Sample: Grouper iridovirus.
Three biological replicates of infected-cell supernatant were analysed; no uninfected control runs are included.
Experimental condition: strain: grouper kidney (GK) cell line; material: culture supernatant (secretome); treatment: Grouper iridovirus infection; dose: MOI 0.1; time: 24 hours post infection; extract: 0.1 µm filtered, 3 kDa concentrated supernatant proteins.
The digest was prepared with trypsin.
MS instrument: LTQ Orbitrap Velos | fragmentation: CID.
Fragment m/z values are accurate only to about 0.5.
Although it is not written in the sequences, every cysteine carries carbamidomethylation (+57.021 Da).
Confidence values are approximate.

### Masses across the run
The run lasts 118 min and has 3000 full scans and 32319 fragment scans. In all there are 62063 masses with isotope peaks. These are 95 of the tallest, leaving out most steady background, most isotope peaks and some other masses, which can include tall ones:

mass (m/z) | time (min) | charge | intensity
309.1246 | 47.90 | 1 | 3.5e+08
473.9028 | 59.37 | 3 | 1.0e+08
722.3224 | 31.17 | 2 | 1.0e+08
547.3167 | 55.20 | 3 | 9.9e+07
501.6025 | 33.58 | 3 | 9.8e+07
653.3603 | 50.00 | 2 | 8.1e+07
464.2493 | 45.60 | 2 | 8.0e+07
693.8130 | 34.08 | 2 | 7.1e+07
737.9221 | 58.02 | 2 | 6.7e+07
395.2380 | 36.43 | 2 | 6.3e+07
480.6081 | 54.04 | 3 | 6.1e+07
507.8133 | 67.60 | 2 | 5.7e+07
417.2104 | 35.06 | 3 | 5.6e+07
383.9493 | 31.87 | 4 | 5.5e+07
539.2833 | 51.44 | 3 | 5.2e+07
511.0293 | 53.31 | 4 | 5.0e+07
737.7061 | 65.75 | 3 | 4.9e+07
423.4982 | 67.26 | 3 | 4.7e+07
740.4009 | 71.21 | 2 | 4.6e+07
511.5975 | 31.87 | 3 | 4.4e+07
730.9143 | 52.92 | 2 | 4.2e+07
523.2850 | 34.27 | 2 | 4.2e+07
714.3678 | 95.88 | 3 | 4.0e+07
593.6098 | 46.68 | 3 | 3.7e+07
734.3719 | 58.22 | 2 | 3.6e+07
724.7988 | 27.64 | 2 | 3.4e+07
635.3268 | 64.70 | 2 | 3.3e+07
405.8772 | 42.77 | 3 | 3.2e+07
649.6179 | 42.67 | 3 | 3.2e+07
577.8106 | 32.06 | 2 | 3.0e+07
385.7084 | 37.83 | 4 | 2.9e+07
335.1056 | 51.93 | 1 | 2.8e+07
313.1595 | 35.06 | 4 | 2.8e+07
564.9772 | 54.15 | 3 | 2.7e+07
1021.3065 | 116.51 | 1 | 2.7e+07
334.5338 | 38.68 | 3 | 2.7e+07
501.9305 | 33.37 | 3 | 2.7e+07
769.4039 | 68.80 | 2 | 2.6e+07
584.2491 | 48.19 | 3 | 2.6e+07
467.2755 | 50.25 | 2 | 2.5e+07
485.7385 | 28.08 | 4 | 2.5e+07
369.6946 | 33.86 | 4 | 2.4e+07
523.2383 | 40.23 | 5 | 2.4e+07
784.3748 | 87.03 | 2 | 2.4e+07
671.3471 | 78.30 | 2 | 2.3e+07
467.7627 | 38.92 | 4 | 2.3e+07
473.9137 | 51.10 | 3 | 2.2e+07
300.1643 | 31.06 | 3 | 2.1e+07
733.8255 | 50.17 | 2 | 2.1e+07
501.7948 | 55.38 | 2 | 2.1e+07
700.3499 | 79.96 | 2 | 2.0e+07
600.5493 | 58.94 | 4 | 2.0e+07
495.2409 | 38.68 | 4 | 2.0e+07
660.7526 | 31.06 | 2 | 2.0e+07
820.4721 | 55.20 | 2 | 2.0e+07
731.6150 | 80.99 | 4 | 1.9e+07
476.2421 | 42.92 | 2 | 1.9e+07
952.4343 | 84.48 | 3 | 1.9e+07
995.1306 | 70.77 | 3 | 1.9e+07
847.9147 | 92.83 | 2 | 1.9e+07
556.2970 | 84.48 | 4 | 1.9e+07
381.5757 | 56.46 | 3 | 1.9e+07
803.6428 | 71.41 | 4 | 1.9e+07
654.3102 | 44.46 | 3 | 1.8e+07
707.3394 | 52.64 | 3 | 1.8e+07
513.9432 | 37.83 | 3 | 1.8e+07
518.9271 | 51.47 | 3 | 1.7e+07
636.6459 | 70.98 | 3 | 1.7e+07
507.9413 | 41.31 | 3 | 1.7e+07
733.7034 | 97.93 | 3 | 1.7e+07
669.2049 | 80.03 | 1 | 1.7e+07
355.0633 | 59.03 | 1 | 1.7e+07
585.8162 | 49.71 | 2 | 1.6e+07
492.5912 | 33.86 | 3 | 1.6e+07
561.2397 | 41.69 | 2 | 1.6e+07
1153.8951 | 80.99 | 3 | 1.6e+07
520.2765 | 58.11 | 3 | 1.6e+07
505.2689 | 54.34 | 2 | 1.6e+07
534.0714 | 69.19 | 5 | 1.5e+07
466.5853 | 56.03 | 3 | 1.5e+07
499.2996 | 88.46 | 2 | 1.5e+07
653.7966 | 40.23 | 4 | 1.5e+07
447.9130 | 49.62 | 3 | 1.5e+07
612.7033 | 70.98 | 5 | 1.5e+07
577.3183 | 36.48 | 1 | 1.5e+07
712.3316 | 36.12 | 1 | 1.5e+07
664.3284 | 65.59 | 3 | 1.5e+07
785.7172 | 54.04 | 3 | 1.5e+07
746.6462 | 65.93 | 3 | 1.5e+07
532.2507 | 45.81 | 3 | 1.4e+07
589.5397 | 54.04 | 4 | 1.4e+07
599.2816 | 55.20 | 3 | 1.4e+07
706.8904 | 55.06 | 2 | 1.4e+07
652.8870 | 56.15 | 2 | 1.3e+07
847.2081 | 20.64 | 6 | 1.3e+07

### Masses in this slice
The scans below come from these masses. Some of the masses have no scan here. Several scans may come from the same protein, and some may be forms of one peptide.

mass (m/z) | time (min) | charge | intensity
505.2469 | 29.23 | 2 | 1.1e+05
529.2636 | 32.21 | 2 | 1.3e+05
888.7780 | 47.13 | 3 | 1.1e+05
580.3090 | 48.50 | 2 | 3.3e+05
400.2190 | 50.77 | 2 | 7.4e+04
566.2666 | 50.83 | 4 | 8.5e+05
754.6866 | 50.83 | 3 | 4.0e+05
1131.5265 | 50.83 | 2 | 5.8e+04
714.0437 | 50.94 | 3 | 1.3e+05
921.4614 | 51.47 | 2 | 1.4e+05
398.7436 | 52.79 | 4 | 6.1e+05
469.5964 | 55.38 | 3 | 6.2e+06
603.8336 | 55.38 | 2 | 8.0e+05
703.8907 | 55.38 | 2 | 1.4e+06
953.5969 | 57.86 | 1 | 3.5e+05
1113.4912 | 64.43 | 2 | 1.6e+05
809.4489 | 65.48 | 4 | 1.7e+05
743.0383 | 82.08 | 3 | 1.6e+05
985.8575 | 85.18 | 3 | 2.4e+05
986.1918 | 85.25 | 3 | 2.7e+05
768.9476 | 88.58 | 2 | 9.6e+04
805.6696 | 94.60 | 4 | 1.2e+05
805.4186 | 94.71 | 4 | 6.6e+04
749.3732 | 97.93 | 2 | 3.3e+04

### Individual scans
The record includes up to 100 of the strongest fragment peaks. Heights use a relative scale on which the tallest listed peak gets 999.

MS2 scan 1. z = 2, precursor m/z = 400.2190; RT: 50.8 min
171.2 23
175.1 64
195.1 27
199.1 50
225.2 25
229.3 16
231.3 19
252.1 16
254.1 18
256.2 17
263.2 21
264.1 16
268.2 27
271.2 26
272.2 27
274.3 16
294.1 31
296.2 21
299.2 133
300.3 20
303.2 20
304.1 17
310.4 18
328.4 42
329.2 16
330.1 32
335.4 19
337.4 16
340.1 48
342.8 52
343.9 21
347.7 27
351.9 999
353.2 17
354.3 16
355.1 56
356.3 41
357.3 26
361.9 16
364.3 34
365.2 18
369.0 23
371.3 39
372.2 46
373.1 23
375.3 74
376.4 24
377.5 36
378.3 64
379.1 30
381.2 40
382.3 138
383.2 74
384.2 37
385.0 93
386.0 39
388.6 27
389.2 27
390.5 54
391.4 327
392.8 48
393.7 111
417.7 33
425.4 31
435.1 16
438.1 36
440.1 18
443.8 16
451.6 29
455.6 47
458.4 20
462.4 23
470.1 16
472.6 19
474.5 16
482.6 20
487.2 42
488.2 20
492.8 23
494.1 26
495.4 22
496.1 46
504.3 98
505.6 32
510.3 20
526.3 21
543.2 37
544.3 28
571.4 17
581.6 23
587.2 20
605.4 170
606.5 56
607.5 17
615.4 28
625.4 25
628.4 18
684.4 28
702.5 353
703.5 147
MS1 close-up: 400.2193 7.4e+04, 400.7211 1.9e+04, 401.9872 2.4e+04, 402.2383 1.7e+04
First choice: PPTETVR (confidence 99%)
Marked peaks: 195.1 = b2; 268.2 = a3; 296.2 = b3; 351.9 = y6++; 375.3 = y3; 376.4 = y3 isotope; 391.4 = parent-H2O++; 504.3 = y4; 526.3 = b5; 605.4 = y5; 606.5 = y5 isotope; 625.4 = b6; 684.4 = y6-H2O; 702.5 = y6; 703.5 = y6 isotope

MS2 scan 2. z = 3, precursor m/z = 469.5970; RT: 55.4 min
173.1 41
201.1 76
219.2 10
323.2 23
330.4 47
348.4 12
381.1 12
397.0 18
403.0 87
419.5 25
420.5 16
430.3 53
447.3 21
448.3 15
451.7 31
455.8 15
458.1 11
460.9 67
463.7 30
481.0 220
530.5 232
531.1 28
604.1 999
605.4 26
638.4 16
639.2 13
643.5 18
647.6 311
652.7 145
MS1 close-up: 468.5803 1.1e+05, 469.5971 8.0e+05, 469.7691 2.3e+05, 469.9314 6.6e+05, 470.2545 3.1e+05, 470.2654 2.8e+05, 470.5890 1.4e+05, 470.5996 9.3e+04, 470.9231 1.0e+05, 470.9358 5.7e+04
First choice: LSFVTVDSNLRR (confidence 99%)
Marked peaks: 173.1 = a2; 201.1 = b2; 323.2 = y5++; 403.0 = y10+++; 430.3 = y7++; 447.3 = b4; 463.7 = parent-H2O+++; 481.0 = y8++; 530.5 = y9++ or b5-H2O; 604.1 = y10++; 647.6 = y11++

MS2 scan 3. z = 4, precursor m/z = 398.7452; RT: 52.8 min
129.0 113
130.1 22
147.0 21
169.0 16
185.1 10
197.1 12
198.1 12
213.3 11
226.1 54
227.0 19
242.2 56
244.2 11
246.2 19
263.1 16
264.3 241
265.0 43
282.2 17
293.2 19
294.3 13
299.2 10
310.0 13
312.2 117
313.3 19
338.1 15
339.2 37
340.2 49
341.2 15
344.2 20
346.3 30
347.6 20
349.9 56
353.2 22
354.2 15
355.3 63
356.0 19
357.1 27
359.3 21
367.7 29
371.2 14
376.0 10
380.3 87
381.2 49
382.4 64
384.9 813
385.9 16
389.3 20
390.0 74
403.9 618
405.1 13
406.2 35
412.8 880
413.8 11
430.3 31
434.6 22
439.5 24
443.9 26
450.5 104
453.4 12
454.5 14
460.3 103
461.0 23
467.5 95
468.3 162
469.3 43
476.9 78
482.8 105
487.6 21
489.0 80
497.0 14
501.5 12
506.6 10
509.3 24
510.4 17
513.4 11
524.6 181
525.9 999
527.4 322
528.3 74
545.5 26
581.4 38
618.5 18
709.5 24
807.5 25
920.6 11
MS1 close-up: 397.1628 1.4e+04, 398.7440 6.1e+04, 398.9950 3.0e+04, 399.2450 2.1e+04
First choice: QDIPVRDLKPAIVK (confidence 99%)
Marked peaks: 129.0 = y1-H2O; 147.0 = y1; 226.1 = b2-H2O; 264.3 = y5++; 339.2 = b3-H2O; 340.2 = b3-NH3; 357.1 = b3; 359.3 = y3; 380.3 = y10+++; 384.9 = y7++; 403.9 = b7-H2O++; 412.8 = b7++ or y11+++; 430.3 = y4; 450.5 = y12+++; 460.3 = b8-H2O++; 482.8 = b13+++ or y13-H2O+++; 509.3 = y5-H2O; 524.6 = b9-H2O++; 527.4 = y5; 528.3 = y5 isotope; 709.5 = b6

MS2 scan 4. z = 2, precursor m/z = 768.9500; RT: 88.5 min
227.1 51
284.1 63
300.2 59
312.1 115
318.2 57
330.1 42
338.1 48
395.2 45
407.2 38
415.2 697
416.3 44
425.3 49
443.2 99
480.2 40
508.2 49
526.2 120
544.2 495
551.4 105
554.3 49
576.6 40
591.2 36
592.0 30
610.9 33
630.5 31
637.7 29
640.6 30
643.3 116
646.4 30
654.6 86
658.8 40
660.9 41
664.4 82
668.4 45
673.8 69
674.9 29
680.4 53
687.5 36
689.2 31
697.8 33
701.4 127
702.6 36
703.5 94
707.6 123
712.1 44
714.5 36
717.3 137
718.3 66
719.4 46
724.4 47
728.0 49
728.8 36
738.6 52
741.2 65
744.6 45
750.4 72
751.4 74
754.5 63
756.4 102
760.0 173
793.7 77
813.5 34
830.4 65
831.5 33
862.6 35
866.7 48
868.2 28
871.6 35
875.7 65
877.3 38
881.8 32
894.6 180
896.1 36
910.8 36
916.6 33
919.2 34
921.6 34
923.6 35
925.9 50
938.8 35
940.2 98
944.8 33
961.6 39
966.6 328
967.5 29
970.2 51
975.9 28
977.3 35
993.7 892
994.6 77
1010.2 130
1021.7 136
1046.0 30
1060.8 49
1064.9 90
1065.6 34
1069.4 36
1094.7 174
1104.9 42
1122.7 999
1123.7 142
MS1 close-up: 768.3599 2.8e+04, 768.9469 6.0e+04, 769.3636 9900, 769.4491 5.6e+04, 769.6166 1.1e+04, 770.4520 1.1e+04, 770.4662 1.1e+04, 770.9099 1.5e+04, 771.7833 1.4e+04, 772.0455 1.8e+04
First choice: DTIIKPLLVEPEGL (confidence 99%)
Marked peaks: 312.1 = b3-H2O; 318.2 = y3; 330.1 = b3; 415.2 = y4; 416.3 = y4 isotope; 425.3 = b4-H2O; 443.2 = b4; 526.2 = y5-H2O; 544.2 = y5; 554.3 = b5-NH3; 643.3 = y6; 668.4 = b6; 703.5 = b13++; 756.4 = y7; 760.0 = parent-H2O++; 894.6 = b8; 966.6 = y9; 967.5 = y9 isotope; 993.7 = b9; 994.6 = b9 isotope; 1094.7 = y10; 1122.7 = b10; 1123.7 = b10 isotope

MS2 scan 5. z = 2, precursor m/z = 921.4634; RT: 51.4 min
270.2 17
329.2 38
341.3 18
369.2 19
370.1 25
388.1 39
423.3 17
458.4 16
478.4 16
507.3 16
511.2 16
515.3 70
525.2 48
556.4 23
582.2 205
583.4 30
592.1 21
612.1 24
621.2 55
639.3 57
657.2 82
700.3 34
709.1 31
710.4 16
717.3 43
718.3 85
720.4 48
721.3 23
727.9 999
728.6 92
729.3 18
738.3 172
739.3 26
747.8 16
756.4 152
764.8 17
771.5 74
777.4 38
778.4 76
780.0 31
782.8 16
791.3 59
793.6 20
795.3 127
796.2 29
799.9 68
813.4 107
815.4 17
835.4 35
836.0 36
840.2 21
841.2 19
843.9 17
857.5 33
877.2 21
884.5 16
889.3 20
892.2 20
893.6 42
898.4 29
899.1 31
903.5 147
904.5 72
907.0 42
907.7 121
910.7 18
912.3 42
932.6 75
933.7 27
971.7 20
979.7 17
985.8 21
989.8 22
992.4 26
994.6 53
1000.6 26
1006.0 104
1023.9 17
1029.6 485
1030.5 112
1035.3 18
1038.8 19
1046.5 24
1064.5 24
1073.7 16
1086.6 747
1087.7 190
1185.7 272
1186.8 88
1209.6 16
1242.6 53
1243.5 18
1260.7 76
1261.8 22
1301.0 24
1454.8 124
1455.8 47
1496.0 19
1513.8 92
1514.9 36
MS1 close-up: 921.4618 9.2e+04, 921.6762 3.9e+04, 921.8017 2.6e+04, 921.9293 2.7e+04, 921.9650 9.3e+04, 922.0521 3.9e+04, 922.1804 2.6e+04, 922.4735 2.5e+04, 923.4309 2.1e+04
First choice: GADGSPGDVGPPGPVGPVGPR (confidence 99%)
Marked peaks: 329.2 = y3; 370.1 = b5-H2O; 388.1 = b5; 582.2 = y6; 583.4 = y6 isotope; 639.3 = b8-H2O; 657.2 = b8; 727.9 = y16++; 738.3 = b9-H2O; 756.4 = b9; 771.5 = y17++; 778.4 = y8; 795.3 = b10-H2O; 796.2 = b10-H2O isotope; 813.4 = b10; 835.4 = y9; 857.5 = y19++; 932.6 = y10; 933.7 = y10 isotope; 1029.6 = y11; 1030.5 = y11 isotope; 1046.5 = b13-H2O; 1064.5 = b13; 1086.6 = y12; 1087.7 = y12 isotope; 1185.7 = y13; 1186.8 = y13 isotope; 1242.6 = b15-H2O; 1243.5 = b15-H2O isotope; 1260.7 = b15; 1261.8 = b15 isotope; 1454.8 = y16; 1455.8 = y16 isotope; 1513.8 = b18; 1514.9 = b18 isotope

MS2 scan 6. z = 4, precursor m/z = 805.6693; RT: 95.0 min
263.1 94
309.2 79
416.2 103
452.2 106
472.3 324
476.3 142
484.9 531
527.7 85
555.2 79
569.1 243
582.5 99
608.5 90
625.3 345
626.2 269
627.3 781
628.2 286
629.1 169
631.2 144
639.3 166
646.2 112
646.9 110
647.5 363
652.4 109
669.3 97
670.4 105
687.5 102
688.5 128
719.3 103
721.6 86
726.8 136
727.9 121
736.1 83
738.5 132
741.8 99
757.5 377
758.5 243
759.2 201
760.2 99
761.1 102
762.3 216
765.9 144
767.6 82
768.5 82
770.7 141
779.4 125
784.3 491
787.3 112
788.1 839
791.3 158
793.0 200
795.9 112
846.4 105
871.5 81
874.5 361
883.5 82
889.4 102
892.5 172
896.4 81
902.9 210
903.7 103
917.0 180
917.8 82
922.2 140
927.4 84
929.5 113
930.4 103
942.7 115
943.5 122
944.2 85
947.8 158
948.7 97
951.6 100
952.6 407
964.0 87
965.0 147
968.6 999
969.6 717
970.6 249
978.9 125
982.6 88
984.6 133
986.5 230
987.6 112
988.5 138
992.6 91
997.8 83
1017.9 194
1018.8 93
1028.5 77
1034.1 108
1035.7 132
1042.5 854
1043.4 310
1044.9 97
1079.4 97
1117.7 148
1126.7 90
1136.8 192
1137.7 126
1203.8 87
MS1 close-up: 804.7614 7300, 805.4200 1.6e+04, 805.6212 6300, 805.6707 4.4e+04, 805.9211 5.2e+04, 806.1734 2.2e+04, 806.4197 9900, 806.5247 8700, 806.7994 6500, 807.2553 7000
First choice: APSAEVEMTAYVILAHVTAQ(deam)PAPNPEDLKR (confidence 65%); alternatively APSAEVEMTAYVILAHVTAQPAPNPEDLKR at M+1 (confidence 15%); alternatively another sequence or form (confidence 20%)
Marked peaks, assuming the first: 309.2 = b4-H2O; 416.2 = y3; 484.9 = y8++; 555.2 = b6; 757.5 = y6; 871.5 = y7; 929.5 = y17++; 942.7 = b18++; 968.6 = y8; 969.6 = y8 isotope; 1035.7 = y19++; 1042.5 = b20++; 1126.7 = b22++; 1136.8 = y10; 1137.7 = y10 isotope

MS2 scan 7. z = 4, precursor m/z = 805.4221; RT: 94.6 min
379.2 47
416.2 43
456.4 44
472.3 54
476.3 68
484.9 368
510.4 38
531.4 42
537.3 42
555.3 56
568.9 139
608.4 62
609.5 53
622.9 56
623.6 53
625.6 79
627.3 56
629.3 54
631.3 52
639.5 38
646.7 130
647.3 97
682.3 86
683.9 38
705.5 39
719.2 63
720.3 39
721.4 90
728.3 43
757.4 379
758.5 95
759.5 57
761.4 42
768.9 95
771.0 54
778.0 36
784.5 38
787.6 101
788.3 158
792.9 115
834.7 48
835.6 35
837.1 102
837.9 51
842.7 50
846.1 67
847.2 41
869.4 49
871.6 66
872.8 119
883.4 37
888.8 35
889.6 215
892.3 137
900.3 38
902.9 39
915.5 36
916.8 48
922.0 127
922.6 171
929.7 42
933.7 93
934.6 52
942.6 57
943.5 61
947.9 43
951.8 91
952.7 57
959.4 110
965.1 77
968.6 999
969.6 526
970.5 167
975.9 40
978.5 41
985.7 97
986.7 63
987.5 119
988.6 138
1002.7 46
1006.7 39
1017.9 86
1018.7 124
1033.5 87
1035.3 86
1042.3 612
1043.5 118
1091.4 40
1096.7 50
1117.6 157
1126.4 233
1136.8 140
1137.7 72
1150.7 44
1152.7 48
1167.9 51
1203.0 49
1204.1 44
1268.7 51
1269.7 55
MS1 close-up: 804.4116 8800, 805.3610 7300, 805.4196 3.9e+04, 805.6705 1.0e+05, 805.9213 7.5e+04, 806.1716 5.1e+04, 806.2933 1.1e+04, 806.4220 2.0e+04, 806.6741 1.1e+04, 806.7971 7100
First choice: APSAEVEMTAYVILAHVTAQPAPNPEDLKR (confidence 99%)
Marked peaks: 456.4 = b5; 484.9 = y8++; 531.4 = y4; 555.3 = b6; 568.9 = y10++; 757.4 = y6; 758.5 = y6 isotope; 837.1 = y15++; 871.6 = y7; 872.8 = y16++; 892.3 = b17++; 922.0 = y25+++; 933.7 = b18-H2O++; 968.6 = y8; 969.6 = y8 isotope; 985.7 = y18++; 987.5 = b10; 1017.9 = y28+++; 1035.3 = y19++; 1042.3 = b20++; 1126.4 = b22++; 1136.8 = y10; 1137.7 = y10 isotope; 1150.7 = b11

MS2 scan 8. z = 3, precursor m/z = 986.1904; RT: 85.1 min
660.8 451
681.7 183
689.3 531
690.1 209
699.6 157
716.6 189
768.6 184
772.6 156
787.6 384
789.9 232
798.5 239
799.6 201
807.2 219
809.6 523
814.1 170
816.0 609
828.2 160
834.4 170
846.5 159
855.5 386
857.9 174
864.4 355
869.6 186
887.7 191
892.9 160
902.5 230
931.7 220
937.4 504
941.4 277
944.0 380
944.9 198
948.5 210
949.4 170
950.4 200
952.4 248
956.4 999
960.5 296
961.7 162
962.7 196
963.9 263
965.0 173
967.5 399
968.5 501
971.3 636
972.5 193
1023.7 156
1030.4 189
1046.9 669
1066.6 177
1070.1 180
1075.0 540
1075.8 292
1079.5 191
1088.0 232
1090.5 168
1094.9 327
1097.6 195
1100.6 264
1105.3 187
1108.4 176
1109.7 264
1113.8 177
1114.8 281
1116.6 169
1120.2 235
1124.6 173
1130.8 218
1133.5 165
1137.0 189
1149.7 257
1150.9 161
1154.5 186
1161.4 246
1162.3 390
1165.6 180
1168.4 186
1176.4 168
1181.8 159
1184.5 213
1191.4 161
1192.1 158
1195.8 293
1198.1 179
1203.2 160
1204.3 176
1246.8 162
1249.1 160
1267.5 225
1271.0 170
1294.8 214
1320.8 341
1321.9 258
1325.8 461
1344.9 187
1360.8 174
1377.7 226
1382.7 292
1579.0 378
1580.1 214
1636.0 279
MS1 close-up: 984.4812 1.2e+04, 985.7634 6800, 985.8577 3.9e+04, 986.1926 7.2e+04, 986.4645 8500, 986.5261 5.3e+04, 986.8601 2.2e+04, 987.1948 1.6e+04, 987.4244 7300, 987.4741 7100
First choice: GPIGPQGSLGPPGPLGPVGPPGLTGPPGSMGPR at M+1 (confidence 90%)
Marked peaks: 787.6 = y17++; 798.5 = y8; 809.6 = b19-H2O++; 816.0 = y18++; 846.5 = b10-H2O; 855.5 = y9; 944.0 = b22++; 956.4 = y10; 1046.9 = y23++; 1075.0 = y24++; 1109.7 = y12-NH3; 1320.8 = y14; 1321.9 = y14 isotope; 1325.8 = b15; 1344.9 = y30++; 1360.8 = y15-NH3; 1377.7 = y15; 1579.0 = b18; 1580.1 = b18 isotope; 1636.0 = b19

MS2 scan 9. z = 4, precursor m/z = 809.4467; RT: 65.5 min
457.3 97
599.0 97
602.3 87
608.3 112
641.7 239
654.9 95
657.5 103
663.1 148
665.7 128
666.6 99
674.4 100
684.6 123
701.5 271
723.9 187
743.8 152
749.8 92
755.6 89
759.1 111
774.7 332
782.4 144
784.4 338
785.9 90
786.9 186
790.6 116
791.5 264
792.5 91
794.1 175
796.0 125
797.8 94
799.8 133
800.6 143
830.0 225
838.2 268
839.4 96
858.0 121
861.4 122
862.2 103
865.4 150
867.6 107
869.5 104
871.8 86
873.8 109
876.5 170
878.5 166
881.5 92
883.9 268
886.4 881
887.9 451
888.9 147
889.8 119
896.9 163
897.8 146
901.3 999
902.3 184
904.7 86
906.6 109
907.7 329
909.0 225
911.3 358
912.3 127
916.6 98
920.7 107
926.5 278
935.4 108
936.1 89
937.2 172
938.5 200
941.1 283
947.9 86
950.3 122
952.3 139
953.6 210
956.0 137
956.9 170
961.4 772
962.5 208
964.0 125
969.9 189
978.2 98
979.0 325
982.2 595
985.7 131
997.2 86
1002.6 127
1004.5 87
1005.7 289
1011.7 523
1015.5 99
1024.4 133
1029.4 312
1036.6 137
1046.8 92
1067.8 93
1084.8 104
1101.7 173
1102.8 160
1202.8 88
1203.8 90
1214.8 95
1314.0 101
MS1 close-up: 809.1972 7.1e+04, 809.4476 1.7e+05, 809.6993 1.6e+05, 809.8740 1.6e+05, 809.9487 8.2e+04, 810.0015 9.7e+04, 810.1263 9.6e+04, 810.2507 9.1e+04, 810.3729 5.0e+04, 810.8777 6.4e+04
First choice: TTVLVKNEESLVFVQTDKPIYKPEQ(deam)TVK (confidence 20%); alternatively TTVLVKN(deam)EESLVFVQTDKPIYKPEQTVK (confidence 15%); alternatively TTVLVKNEESLVFVQ(deam)TDKPIYKPEQTVK (confidence 15%); alternatively TTVLVKNEESLVFVQTDKPIYKPEQTVK at M+1 (confidence 5%); alternatively another sequence or form (confidence 45%)
Marked peaks, assuming the first: 774.7 = y13++; 784.4 = y20+++; 887.9 = y15++; 961.4 = y16++; 979.0 = y25+++; 1067.8 = y18++; 1101.7 = b10

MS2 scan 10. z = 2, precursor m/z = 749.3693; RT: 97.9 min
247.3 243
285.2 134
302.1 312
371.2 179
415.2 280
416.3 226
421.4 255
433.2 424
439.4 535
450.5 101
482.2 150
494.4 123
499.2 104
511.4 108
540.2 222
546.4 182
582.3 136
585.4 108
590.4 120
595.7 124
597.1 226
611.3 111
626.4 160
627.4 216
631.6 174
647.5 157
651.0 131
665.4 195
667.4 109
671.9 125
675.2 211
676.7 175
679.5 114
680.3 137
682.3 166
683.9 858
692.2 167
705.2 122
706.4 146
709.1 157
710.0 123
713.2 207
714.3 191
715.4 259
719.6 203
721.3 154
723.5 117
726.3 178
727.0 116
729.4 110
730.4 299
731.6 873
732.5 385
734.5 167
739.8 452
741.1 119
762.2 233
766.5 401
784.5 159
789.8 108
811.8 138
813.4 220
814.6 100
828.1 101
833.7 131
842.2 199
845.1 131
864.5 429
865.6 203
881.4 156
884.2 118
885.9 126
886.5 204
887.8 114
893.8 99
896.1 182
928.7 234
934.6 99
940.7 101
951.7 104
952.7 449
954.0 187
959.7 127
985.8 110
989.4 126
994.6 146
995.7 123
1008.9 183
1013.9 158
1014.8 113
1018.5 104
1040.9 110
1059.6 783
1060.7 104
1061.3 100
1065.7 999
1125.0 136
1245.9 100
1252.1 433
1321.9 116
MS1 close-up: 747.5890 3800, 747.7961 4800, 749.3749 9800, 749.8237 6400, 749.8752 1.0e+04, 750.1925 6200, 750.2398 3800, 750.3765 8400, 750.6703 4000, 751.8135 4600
First choice: KYFPETWIWDL (confidence 99%)
Marked peaks: 247.3 = y2; 421.4 = b3-H2O; 433.2 = y3; 439.4 = b3; 546.4 = y4; 647.5 = b5-H2O; 665.4 = b5; 683.9 = b10++; 732.5 = y5; 766.5 = b6; 934.6 = b7-H2O; 952.7 = b7; 1059.6 = y8; 1060.7 = y8 isotope; 1065.7 = b8

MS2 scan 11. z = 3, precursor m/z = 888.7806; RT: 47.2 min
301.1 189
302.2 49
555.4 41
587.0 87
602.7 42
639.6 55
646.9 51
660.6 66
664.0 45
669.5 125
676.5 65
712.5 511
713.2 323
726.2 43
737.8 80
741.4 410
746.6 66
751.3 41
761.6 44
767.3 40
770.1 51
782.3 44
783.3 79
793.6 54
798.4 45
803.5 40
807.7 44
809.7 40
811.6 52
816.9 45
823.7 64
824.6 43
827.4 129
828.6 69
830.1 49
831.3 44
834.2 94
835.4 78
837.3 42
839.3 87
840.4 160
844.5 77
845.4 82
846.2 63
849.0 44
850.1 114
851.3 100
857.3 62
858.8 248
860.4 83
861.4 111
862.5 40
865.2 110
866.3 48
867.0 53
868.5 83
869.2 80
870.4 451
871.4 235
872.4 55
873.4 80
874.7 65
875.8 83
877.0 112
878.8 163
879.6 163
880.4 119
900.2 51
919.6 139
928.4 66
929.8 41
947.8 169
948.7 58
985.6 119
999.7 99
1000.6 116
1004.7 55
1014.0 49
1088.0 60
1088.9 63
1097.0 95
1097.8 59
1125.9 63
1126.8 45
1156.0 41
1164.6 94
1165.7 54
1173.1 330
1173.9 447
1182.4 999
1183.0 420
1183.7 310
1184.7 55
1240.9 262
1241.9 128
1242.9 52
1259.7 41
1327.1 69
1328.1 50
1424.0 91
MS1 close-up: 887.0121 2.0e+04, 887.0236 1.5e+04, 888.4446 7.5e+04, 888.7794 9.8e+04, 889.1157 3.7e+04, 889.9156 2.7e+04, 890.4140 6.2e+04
First choice: GGPRGETGDTGPTGPPGPQGPPGPAGLPGK at M+1 (confidence 95%)
Marked peaks: 301.1 = y3; 587.0 = y13++; 639.6 = y7; 669.5 = b15++; 712.5 = b8 or y16++; 737.8 = b17-H2O++; 746.6 = b17++; 793.6 = y9; 827.4 = b9; 840.4 = y19++; 850.1 = b19-H2O++; 868.5 = y20++; 878.8 = b20-H2O++; 947.8 = y11; 948.7 = y11 isotope; 985.6 = b11; 1125.9 = b26++; 1173.1 = y13 or b27-H2O++; 1182.4 = b27++; 1183.7 = b13; 1184.7 = b13 isotope; 1240.9 = b14; 1241.9 = b14 isotope; 1424.0 = y16

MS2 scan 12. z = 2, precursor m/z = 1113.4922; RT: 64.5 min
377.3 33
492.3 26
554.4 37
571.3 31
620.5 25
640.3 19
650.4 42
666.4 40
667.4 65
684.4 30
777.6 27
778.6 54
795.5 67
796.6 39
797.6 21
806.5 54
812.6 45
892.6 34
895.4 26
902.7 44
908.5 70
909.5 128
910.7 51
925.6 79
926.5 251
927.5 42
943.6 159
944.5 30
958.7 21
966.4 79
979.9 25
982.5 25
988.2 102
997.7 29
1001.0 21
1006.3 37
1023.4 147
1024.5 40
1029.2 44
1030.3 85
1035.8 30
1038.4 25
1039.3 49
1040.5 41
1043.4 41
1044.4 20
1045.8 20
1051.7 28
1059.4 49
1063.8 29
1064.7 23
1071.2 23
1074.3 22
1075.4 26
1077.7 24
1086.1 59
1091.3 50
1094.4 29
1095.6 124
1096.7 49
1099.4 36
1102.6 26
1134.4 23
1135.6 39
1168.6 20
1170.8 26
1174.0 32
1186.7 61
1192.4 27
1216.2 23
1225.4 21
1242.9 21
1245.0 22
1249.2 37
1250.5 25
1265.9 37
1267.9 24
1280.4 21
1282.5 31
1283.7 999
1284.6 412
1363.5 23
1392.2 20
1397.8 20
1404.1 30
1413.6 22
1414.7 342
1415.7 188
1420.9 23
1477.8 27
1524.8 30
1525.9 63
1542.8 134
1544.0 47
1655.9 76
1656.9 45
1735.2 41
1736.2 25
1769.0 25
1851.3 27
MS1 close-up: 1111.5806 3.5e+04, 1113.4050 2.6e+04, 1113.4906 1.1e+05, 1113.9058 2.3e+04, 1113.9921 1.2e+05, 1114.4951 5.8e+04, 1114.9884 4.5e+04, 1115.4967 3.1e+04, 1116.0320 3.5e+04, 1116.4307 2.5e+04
First choice: NTQNLLQMPYGCGEQN(deam)MAR (confidence 80%); alternatively NTQNLLQMPYGCGEQ(deam)NMAR (confidence 15%)
Marked peaks, assuming the first: 377.3 = y3; 492.3 = y4; 554.4 = b5-NH3; 571.3 = b5; 620.5 = y5; 666.4 = b6-H2O; 667.4 = b6-NH3; 684.4 = b6; 795.5 = b7-NH3; 796.6 = b7-NH3 isotope; 806.5 = y7; 812.6 = b7; 925.6 = b8-H2O; 926.5 = b8-NH3; 927.5 = b8-NH3 isotope; 943.6 = b8; 944.5 = b8 isotope; 966.4 = y8; 1023.4 = y9; 1024.5 = y9 isotope; 1040.5 = b9; 1168.6 = y10-H2O; 1242.9 = b11-H2O; 1283.7 = y11; 1284.6 = y11 isotope; 1414.7 = y12; 1415.7 = y12 isotope; 1420.9 = b12; 1477.8 = b13; 1524.8 = y13-H2O; 1542.8 = y13; 1544.0 = y13 isotope; 1655.9 = y14; 1656.9 = y14 isotope; 1769.0 = y15

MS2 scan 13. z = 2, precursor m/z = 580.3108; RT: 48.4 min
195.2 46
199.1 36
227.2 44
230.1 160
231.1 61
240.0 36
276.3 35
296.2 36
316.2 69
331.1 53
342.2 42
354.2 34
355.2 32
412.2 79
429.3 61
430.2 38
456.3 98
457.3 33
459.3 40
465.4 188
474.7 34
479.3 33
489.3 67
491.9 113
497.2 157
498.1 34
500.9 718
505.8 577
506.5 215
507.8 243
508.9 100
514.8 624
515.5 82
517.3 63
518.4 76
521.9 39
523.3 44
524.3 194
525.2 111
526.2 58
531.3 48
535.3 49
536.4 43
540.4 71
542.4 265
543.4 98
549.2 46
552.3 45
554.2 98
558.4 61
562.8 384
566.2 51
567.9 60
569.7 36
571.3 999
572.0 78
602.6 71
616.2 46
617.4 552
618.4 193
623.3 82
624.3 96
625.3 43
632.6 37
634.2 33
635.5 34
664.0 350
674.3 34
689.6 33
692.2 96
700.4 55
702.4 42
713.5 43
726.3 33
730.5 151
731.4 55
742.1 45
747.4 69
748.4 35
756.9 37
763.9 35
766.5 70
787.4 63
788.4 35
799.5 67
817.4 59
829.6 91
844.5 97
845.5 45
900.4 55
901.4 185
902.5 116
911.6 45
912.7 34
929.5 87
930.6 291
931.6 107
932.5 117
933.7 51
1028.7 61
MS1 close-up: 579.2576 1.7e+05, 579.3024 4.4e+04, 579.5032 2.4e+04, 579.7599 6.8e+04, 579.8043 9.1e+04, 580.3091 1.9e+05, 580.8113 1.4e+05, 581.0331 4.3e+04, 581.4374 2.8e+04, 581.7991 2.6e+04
First choice: TQTVQAHYVL (confidence 99%)
Marked peaks: 230.1 = b2; 331.1 = b3; 412.2 = b4-H2O; 514.8 = b9++; 531.3 = y4; 558.4 = b5; 571.3 = parent-H2O++; 730.5 = y6; 731.4 = y6 isotope; 766.5 = b7; 829.6 = y7; 929.5 = b8; 930.6 = y8; 931.6 = y8 isotope; 1028.7 = b9

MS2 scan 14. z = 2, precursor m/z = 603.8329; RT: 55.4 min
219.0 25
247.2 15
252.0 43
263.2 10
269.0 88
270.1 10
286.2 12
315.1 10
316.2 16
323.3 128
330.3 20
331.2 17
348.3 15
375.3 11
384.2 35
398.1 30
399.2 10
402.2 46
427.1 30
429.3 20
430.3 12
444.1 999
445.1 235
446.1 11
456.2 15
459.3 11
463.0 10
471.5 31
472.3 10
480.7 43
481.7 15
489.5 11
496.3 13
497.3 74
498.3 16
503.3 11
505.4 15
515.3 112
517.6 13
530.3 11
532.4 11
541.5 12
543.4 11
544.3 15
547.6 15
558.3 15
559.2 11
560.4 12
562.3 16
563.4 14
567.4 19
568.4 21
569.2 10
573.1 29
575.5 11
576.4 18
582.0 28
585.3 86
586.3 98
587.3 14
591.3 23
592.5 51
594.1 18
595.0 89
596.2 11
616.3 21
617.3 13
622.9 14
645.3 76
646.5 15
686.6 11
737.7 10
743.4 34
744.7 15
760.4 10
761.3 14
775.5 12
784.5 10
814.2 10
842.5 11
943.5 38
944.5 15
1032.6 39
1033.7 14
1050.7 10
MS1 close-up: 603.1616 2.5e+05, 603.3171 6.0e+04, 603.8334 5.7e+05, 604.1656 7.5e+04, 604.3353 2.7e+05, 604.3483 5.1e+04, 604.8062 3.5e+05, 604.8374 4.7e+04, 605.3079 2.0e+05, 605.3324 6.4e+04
First choice: FVTVDSNLRR (confidence 99%)
Marked peaks: 219.0 = a2; 323.3 = y5++; 330.3 = b3-H2O; 427.1 = y3-NH3; 444.1 = y3; 445.1 = y3 isotope; 480.7 = y8++; 595.0 = parent-H2O++; 645.3 = y5; 646.5 = y5 isotope; 743.4 = y6-NH3; 943.5 = y8-NH3; 944.5 = y8-NH3 isotope; 1032.6 = b9; 1033.7 = b9 isotope

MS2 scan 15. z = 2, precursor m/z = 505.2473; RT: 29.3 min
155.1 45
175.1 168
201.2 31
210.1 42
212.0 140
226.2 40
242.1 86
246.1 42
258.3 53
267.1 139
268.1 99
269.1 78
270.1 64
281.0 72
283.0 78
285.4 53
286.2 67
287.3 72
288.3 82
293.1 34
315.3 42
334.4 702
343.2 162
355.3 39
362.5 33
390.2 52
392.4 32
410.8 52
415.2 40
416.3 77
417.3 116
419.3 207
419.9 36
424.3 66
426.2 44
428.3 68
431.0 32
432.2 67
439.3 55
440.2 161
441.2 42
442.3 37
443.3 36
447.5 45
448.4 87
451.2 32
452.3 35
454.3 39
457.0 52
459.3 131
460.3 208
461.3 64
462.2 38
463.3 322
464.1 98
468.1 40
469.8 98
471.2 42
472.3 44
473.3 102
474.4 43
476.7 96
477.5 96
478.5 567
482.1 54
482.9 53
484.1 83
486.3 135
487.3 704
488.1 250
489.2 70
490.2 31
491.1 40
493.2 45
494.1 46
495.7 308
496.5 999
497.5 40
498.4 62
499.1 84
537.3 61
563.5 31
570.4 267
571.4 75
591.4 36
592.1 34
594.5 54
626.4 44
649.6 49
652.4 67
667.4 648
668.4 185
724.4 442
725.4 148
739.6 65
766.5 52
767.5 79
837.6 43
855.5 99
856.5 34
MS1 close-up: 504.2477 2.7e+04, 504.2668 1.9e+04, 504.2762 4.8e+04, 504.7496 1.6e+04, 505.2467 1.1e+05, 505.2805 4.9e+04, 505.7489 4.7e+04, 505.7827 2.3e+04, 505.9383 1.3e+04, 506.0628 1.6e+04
First choice: GPMGPPGPSGR (confidence 99%)
Marked peaks: 155.1 = b2; 175.1 = y1; 286.2 = b3; 334.4 = y7++; 343.2 = b4; 416.3 = y4; 440.2 = b5; 441.2 = b5 isotope; 473.3 = y5; 474.4 = y5 isotope; 496.5 = parent-H2O++; 537.3 = b6; 570.4 = y6; 571.4 = y6 isotope; 667.4 = y7; 668.4 = y7 isotope; 724.4 = y8; 725.4 = y8 isotope; 855.5 = y9; 856.5 = y9 isotope

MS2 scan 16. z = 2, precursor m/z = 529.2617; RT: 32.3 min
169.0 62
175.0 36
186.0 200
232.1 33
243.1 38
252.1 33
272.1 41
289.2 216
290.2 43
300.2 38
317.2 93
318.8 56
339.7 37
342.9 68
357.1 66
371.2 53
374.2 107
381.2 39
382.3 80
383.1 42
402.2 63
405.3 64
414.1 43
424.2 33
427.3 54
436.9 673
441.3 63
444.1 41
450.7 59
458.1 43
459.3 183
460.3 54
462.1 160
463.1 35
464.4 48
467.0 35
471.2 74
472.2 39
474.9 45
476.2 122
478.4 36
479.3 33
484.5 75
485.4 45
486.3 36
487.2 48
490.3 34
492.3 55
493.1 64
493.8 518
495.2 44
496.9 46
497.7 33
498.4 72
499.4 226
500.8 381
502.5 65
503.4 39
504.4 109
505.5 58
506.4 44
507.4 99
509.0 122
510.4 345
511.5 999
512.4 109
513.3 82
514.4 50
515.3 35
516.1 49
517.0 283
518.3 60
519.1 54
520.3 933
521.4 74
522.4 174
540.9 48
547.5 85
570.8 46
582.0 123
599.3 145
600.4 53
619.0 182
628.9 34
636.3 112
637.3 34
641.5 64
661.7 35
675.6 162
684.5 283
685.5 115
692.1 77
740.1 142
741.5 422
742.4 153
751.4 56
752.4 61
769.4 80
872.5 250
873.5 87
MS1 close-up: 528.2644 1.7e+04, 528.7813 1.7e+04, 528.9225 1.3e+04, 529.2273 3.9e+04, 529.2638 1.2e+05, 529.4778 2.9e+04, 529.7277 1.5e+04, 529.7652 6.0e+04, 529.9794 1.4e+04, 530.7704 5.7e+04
First choice: GQMGPQGLGGR (confidence 99%)
Marked peaks: 186.0 = b2; 232.1 = y2; 289.2 = a3 or y3; 300.2 = b3-NH3; 317.2 = b3; 357.1 = b4-NH3; 374.2 = b4; 402.2 = y4; 436.9 = y9++; 459.3 = y5; 460.3 = y5 isotope; 471.2 = b5; 500.8 = y10++; 520.3 = parent-H2O++; 599.3 = b6; 600.4 = b6 isotope; 684.5 = y7; 685.5 = y7 isotope; 741.5 = y8; 742.4 = y8 isotope; 751.4 = b8-H2O; 752.4 = b8-NH3; 769.4 = b8; 872.5 = y9; 873.5 = y9 isotope

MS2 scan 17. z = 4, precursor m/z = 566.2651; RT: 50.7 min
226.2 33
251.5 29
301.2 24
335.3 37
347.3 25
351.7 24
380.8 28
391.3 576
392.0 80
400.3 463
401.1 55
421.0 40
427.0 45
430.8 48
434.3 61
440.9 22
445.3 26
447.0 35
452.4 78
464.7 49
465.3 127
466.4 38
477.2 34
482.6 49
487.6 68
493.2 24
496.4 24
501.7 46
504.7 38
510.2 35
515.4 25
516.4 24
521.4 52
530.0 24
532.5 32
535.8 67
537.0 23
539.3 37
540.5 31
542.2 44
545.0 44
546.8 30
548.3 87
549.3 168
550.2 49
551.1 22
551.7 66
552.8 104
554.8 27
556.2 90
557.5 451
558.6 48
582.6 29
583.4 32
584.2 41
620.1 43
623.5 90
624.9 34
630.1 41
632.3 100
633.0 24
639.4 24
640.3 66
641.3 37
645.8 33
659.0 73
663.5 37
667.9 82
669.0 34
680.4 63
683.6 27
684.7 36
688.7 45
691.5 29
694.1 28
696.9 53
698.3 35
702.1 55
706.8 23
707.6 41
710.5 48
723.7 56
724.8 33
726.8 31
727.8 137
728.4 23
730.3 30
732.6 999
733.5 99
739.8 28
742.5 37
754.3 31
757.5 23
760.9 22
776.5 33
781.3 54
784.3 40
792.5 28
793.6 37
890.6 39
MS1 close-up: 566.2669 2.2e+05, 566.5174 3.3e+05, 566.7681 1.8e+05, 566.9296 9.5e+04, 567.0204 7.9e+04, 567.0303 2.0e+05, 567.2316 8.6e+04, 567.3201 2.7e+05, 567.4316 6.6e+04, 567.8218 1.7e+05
First choice: NRDFVHFDDTSEPPTETVR (confidence 98%)
Marked peaks: 400.3 = y7++; 632.3 = b5; 667.9 = b11++; 732.6 = b12++

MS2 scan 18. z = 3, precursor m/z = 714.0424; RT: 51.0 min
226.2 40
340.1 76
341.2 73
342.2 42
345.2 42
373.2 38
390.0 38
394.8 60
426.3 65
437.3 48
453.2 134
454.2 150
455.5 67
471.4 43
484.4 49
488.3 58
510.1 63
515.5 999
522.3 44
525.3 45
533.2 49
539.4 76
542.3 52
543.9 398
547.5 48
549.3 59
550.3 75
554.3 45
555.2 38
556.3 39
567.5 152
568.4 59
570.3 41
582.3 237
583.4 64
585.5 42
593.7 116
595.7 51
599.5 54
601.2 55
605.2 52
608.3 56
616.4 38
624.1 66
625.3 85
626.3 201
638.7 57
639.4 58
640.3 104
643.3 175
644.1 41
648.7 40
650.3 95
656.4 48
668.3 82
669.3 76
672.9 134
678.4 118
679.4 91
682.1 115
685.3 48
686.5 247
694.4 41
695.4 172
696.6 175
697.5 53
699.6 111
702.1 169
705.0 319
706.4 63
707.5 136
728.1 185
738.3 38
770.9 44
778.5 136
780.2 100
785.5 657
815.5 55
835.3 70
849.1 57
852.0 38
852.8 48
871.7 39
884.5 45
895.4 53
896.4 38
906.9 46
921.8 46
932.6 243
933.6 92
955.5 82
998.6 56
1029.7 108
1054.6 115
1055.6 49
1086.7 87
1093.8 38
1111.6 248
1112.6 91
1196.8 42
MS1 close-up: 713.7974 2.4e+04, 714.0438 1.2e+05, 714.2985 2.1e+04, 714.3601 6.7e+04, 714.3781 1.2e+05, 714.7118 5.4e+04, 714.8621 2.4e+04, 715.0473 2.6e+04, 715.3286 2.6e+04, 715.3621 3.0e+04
Against scan 5, the neutral mass is about 298.19 Da heavier. Shared peaks include scan 5's y8, y10, y11, y12 and y16++. Shifted by that mass: scan 5's b5 to 686.5 (b8 here), b8 to 955.5 (b11 here), b9 to 1054.6 (b12 here), b10 to 1111.6 (b13 here).
First choice: GIKGADGSPGDVGPPGPVGPVGPR (confidence 99%)
Marked peaks: 515.5 = y11++; 542.3 = b6; 543.9 = y12++; 556.3 = b13++; 582.3 = y6 or b7-NH3; 593.7 = y13++; 599.5 = b7; 668.3 = b8-H2O; 672.9 = b16-H2O++; 682.1 = b16++; 686.5 = b8; 695.4 = y23+++; 728.1 = y16++; 778.5 = y8; 780.2 = b18++; 932.6 = y10; 933.6 = y10 isotope; 955.5 = b11; 1029.7 = y11; 1054.6 = b12; 1055.6 = b12 isotope; 1086.7 = y12; 1111.6 = b13; 1112.6 = b13 isotope

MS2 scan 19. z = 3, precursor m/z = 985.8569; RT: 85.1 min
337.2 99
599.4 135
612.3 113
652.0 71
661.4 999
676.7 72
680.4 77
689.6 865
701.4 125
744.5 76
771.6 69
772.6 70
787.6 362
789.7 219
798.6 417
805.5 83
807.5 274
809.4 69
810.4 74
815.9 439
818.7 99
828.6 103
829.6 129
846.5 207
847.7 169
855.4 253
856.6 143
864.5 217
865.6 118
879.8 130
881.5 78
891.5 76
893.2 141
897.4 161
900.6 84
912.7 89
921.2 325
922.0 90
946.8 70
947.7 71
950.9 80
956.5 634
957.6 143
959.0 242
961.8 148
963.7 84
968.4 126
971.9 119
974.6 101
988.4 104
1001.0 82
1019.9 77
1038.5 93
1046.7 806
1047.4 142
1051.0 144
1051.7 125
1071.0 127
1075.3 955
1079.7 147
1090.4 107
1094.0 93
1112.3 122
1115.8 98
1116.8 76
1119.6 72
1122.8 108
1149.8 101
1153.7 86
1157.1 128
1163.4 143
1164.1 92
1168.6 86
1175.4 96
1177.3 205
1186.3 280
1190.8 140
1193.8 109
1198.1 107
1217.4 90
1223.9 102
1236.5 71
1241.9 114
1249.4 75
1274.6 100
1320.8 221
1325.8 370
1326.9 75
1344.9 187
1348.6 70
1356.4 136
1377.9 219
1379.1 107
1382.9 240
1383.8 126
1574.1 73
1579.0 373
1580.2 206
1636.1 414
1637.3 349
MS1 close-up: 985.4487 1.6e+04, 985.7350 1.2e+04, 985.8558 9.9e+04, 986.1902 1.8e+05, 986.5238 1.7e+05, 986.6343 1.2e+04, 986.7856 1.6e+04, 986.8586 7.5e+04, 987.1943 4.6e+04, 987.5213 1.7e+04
First choice: GPIGPQGSLGPPGPLGPVGPPGLTGPPGSMGPR (confidence 90%)
Marked peaks: 689.6 = y15++; 701.4 = y7; 787.6 = y17++; 798.6 = y8; 807.5 = b9; 809.4 = b19-H2O++; 815.9 = y18++; 818.7 = b19++; 846.5 = b10-H2O; 855.4 = y9; 856.6 = y9 isotope; 864.5 = b10; 865.6 = b10 isotope; 921.2 = y20++; 956.5 = y10; 957.6 = y10 isotope; 961.8 = b11; 1001.0 = b23++; 1046.7 = y23++; 1075.3 = y24++; 1079.7 = b25++; 1115.8 = b13; 1116.8 = b13 isotope; 1175.4 = y26++; 1223.9 = y13; 1320.8 = y14; 1325.8 = b15; 1326.9 = b15 isotope; 1344.9 = y30++; 1377.9 = y15; 1379.1 = y15 isotope; 1382.9 = b16; 1383.8 = b16 isotope; 1574.1 = y17; 1579.0 = b18; 1636.1 = b19; 1637.3 = b19 isotope

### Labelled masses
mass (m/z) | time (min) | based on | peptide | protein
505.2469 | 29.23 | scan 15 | GPMGPPGPSGR | GIV20
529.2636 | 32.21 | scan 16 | GQMGPQGLGGR | GIV20
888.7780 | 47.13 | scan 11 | GGPRGETGDTGPTGPPGPQGPPGPAGLPGK at M+1 | GIV20
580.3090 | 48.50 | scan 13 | TQTVQAHYVL | A2M of Bos taurus, a contaminant
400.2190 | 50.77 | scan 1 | PPTETVR | A2M of Bos taurus, a contaminant
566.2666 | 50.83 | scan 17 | NRDFVHFDDTSEPPTETVR | A2M of Bos taurus, a contaminant
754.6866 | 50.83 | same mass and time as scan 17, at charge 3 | NRDFVHFDDTSEPPTETVR | A2M of Bos taurus, a contaminant
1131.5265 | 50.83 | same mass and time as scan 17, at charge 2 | NRDFVHFDDTSEPPTETVR | A2M of Bos taurus, a contaminant
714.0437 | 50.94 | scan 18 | GIKGADGSPGDVGPPGPVGPVGPR | GIV20
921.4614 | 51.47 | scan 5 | GADGSPGDVGPPGPVGPVGPR | GIV20
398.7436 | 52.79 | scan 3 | QDIPVRDLKPAIVK | A2M of Bos taurus, a contaminant
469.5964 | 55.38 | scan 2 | LSFVTVDSNLRR | A2M of Bos taurus, a contaminant
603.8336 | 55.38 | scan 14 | FVTVDSNLRR | A2M of Bos taurus, a contaminant
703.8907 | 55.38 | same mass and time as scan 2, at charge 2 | LSFVTVDSNLRR | A2M of Bos taurus, a contaminant
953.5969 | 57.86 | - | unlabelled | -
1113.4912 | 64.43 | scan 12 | NTQNLLQMPYGCGEQN(deam)MAR (site uncertain) | A2M of Bos taurus, a contaminant
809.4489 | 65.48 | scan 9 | TTVLVKNEESLVFVQTDKPIYKPEQ(deam)TVK (only a guess) | A2M of Bos taurus, a contaminant, if the peptide is right
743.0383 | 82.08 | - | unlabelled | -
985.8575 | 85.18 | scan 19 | GPIGPQGSLGPPGPLGPVGPPGLTGPPGSMGPR | GIV20
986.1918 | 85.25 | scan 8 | GPIGPQGSLGPPGPLGPVGPPGLTGPPGSMGPR at M+1 | GIV20
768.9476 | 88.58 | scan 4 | DTIIKPLLVEPEGL | A2M of Bos taurus, a contaminant
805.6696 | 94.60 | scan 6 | APSAEVEMTAYVILAHVTAQ(deam)PAPNPEDLKR (uncertain) | A2M of Bos taurus, a contaminant, if the peptide is right
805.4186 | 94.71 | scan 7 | APSAEVEMTAYVILAHVTAQPAPNPEDLKR | A2M of Bos taurus, a contaminant
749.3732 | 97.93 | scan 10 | KYFPETWIWDL | A2M of Bos taurus, a contaminant

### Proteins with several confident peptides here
- Scans 1, 2, 3, 4, 7, 10, 12, 13, 14 and 17: 10 peptides of Alpha-2-macroglobulin (A2M, Q7SIH1, Bos taurus), a common contaminant. These scans cover residues 350-361, 473-482, 716-745, 898-911, 998-1016, 1238-1267 and 1471-1484 of its 1510 residues. Scans 6 and 9 may belong here too.
- Scans 5, 8, 11, 15, 16, 18 and 19: 6 peptides of Collagen-like protein (GIV20, Q5GAJ6). These scans cover residues 21-31, 61-93, 170-210 and 212-235 of its 242 residues.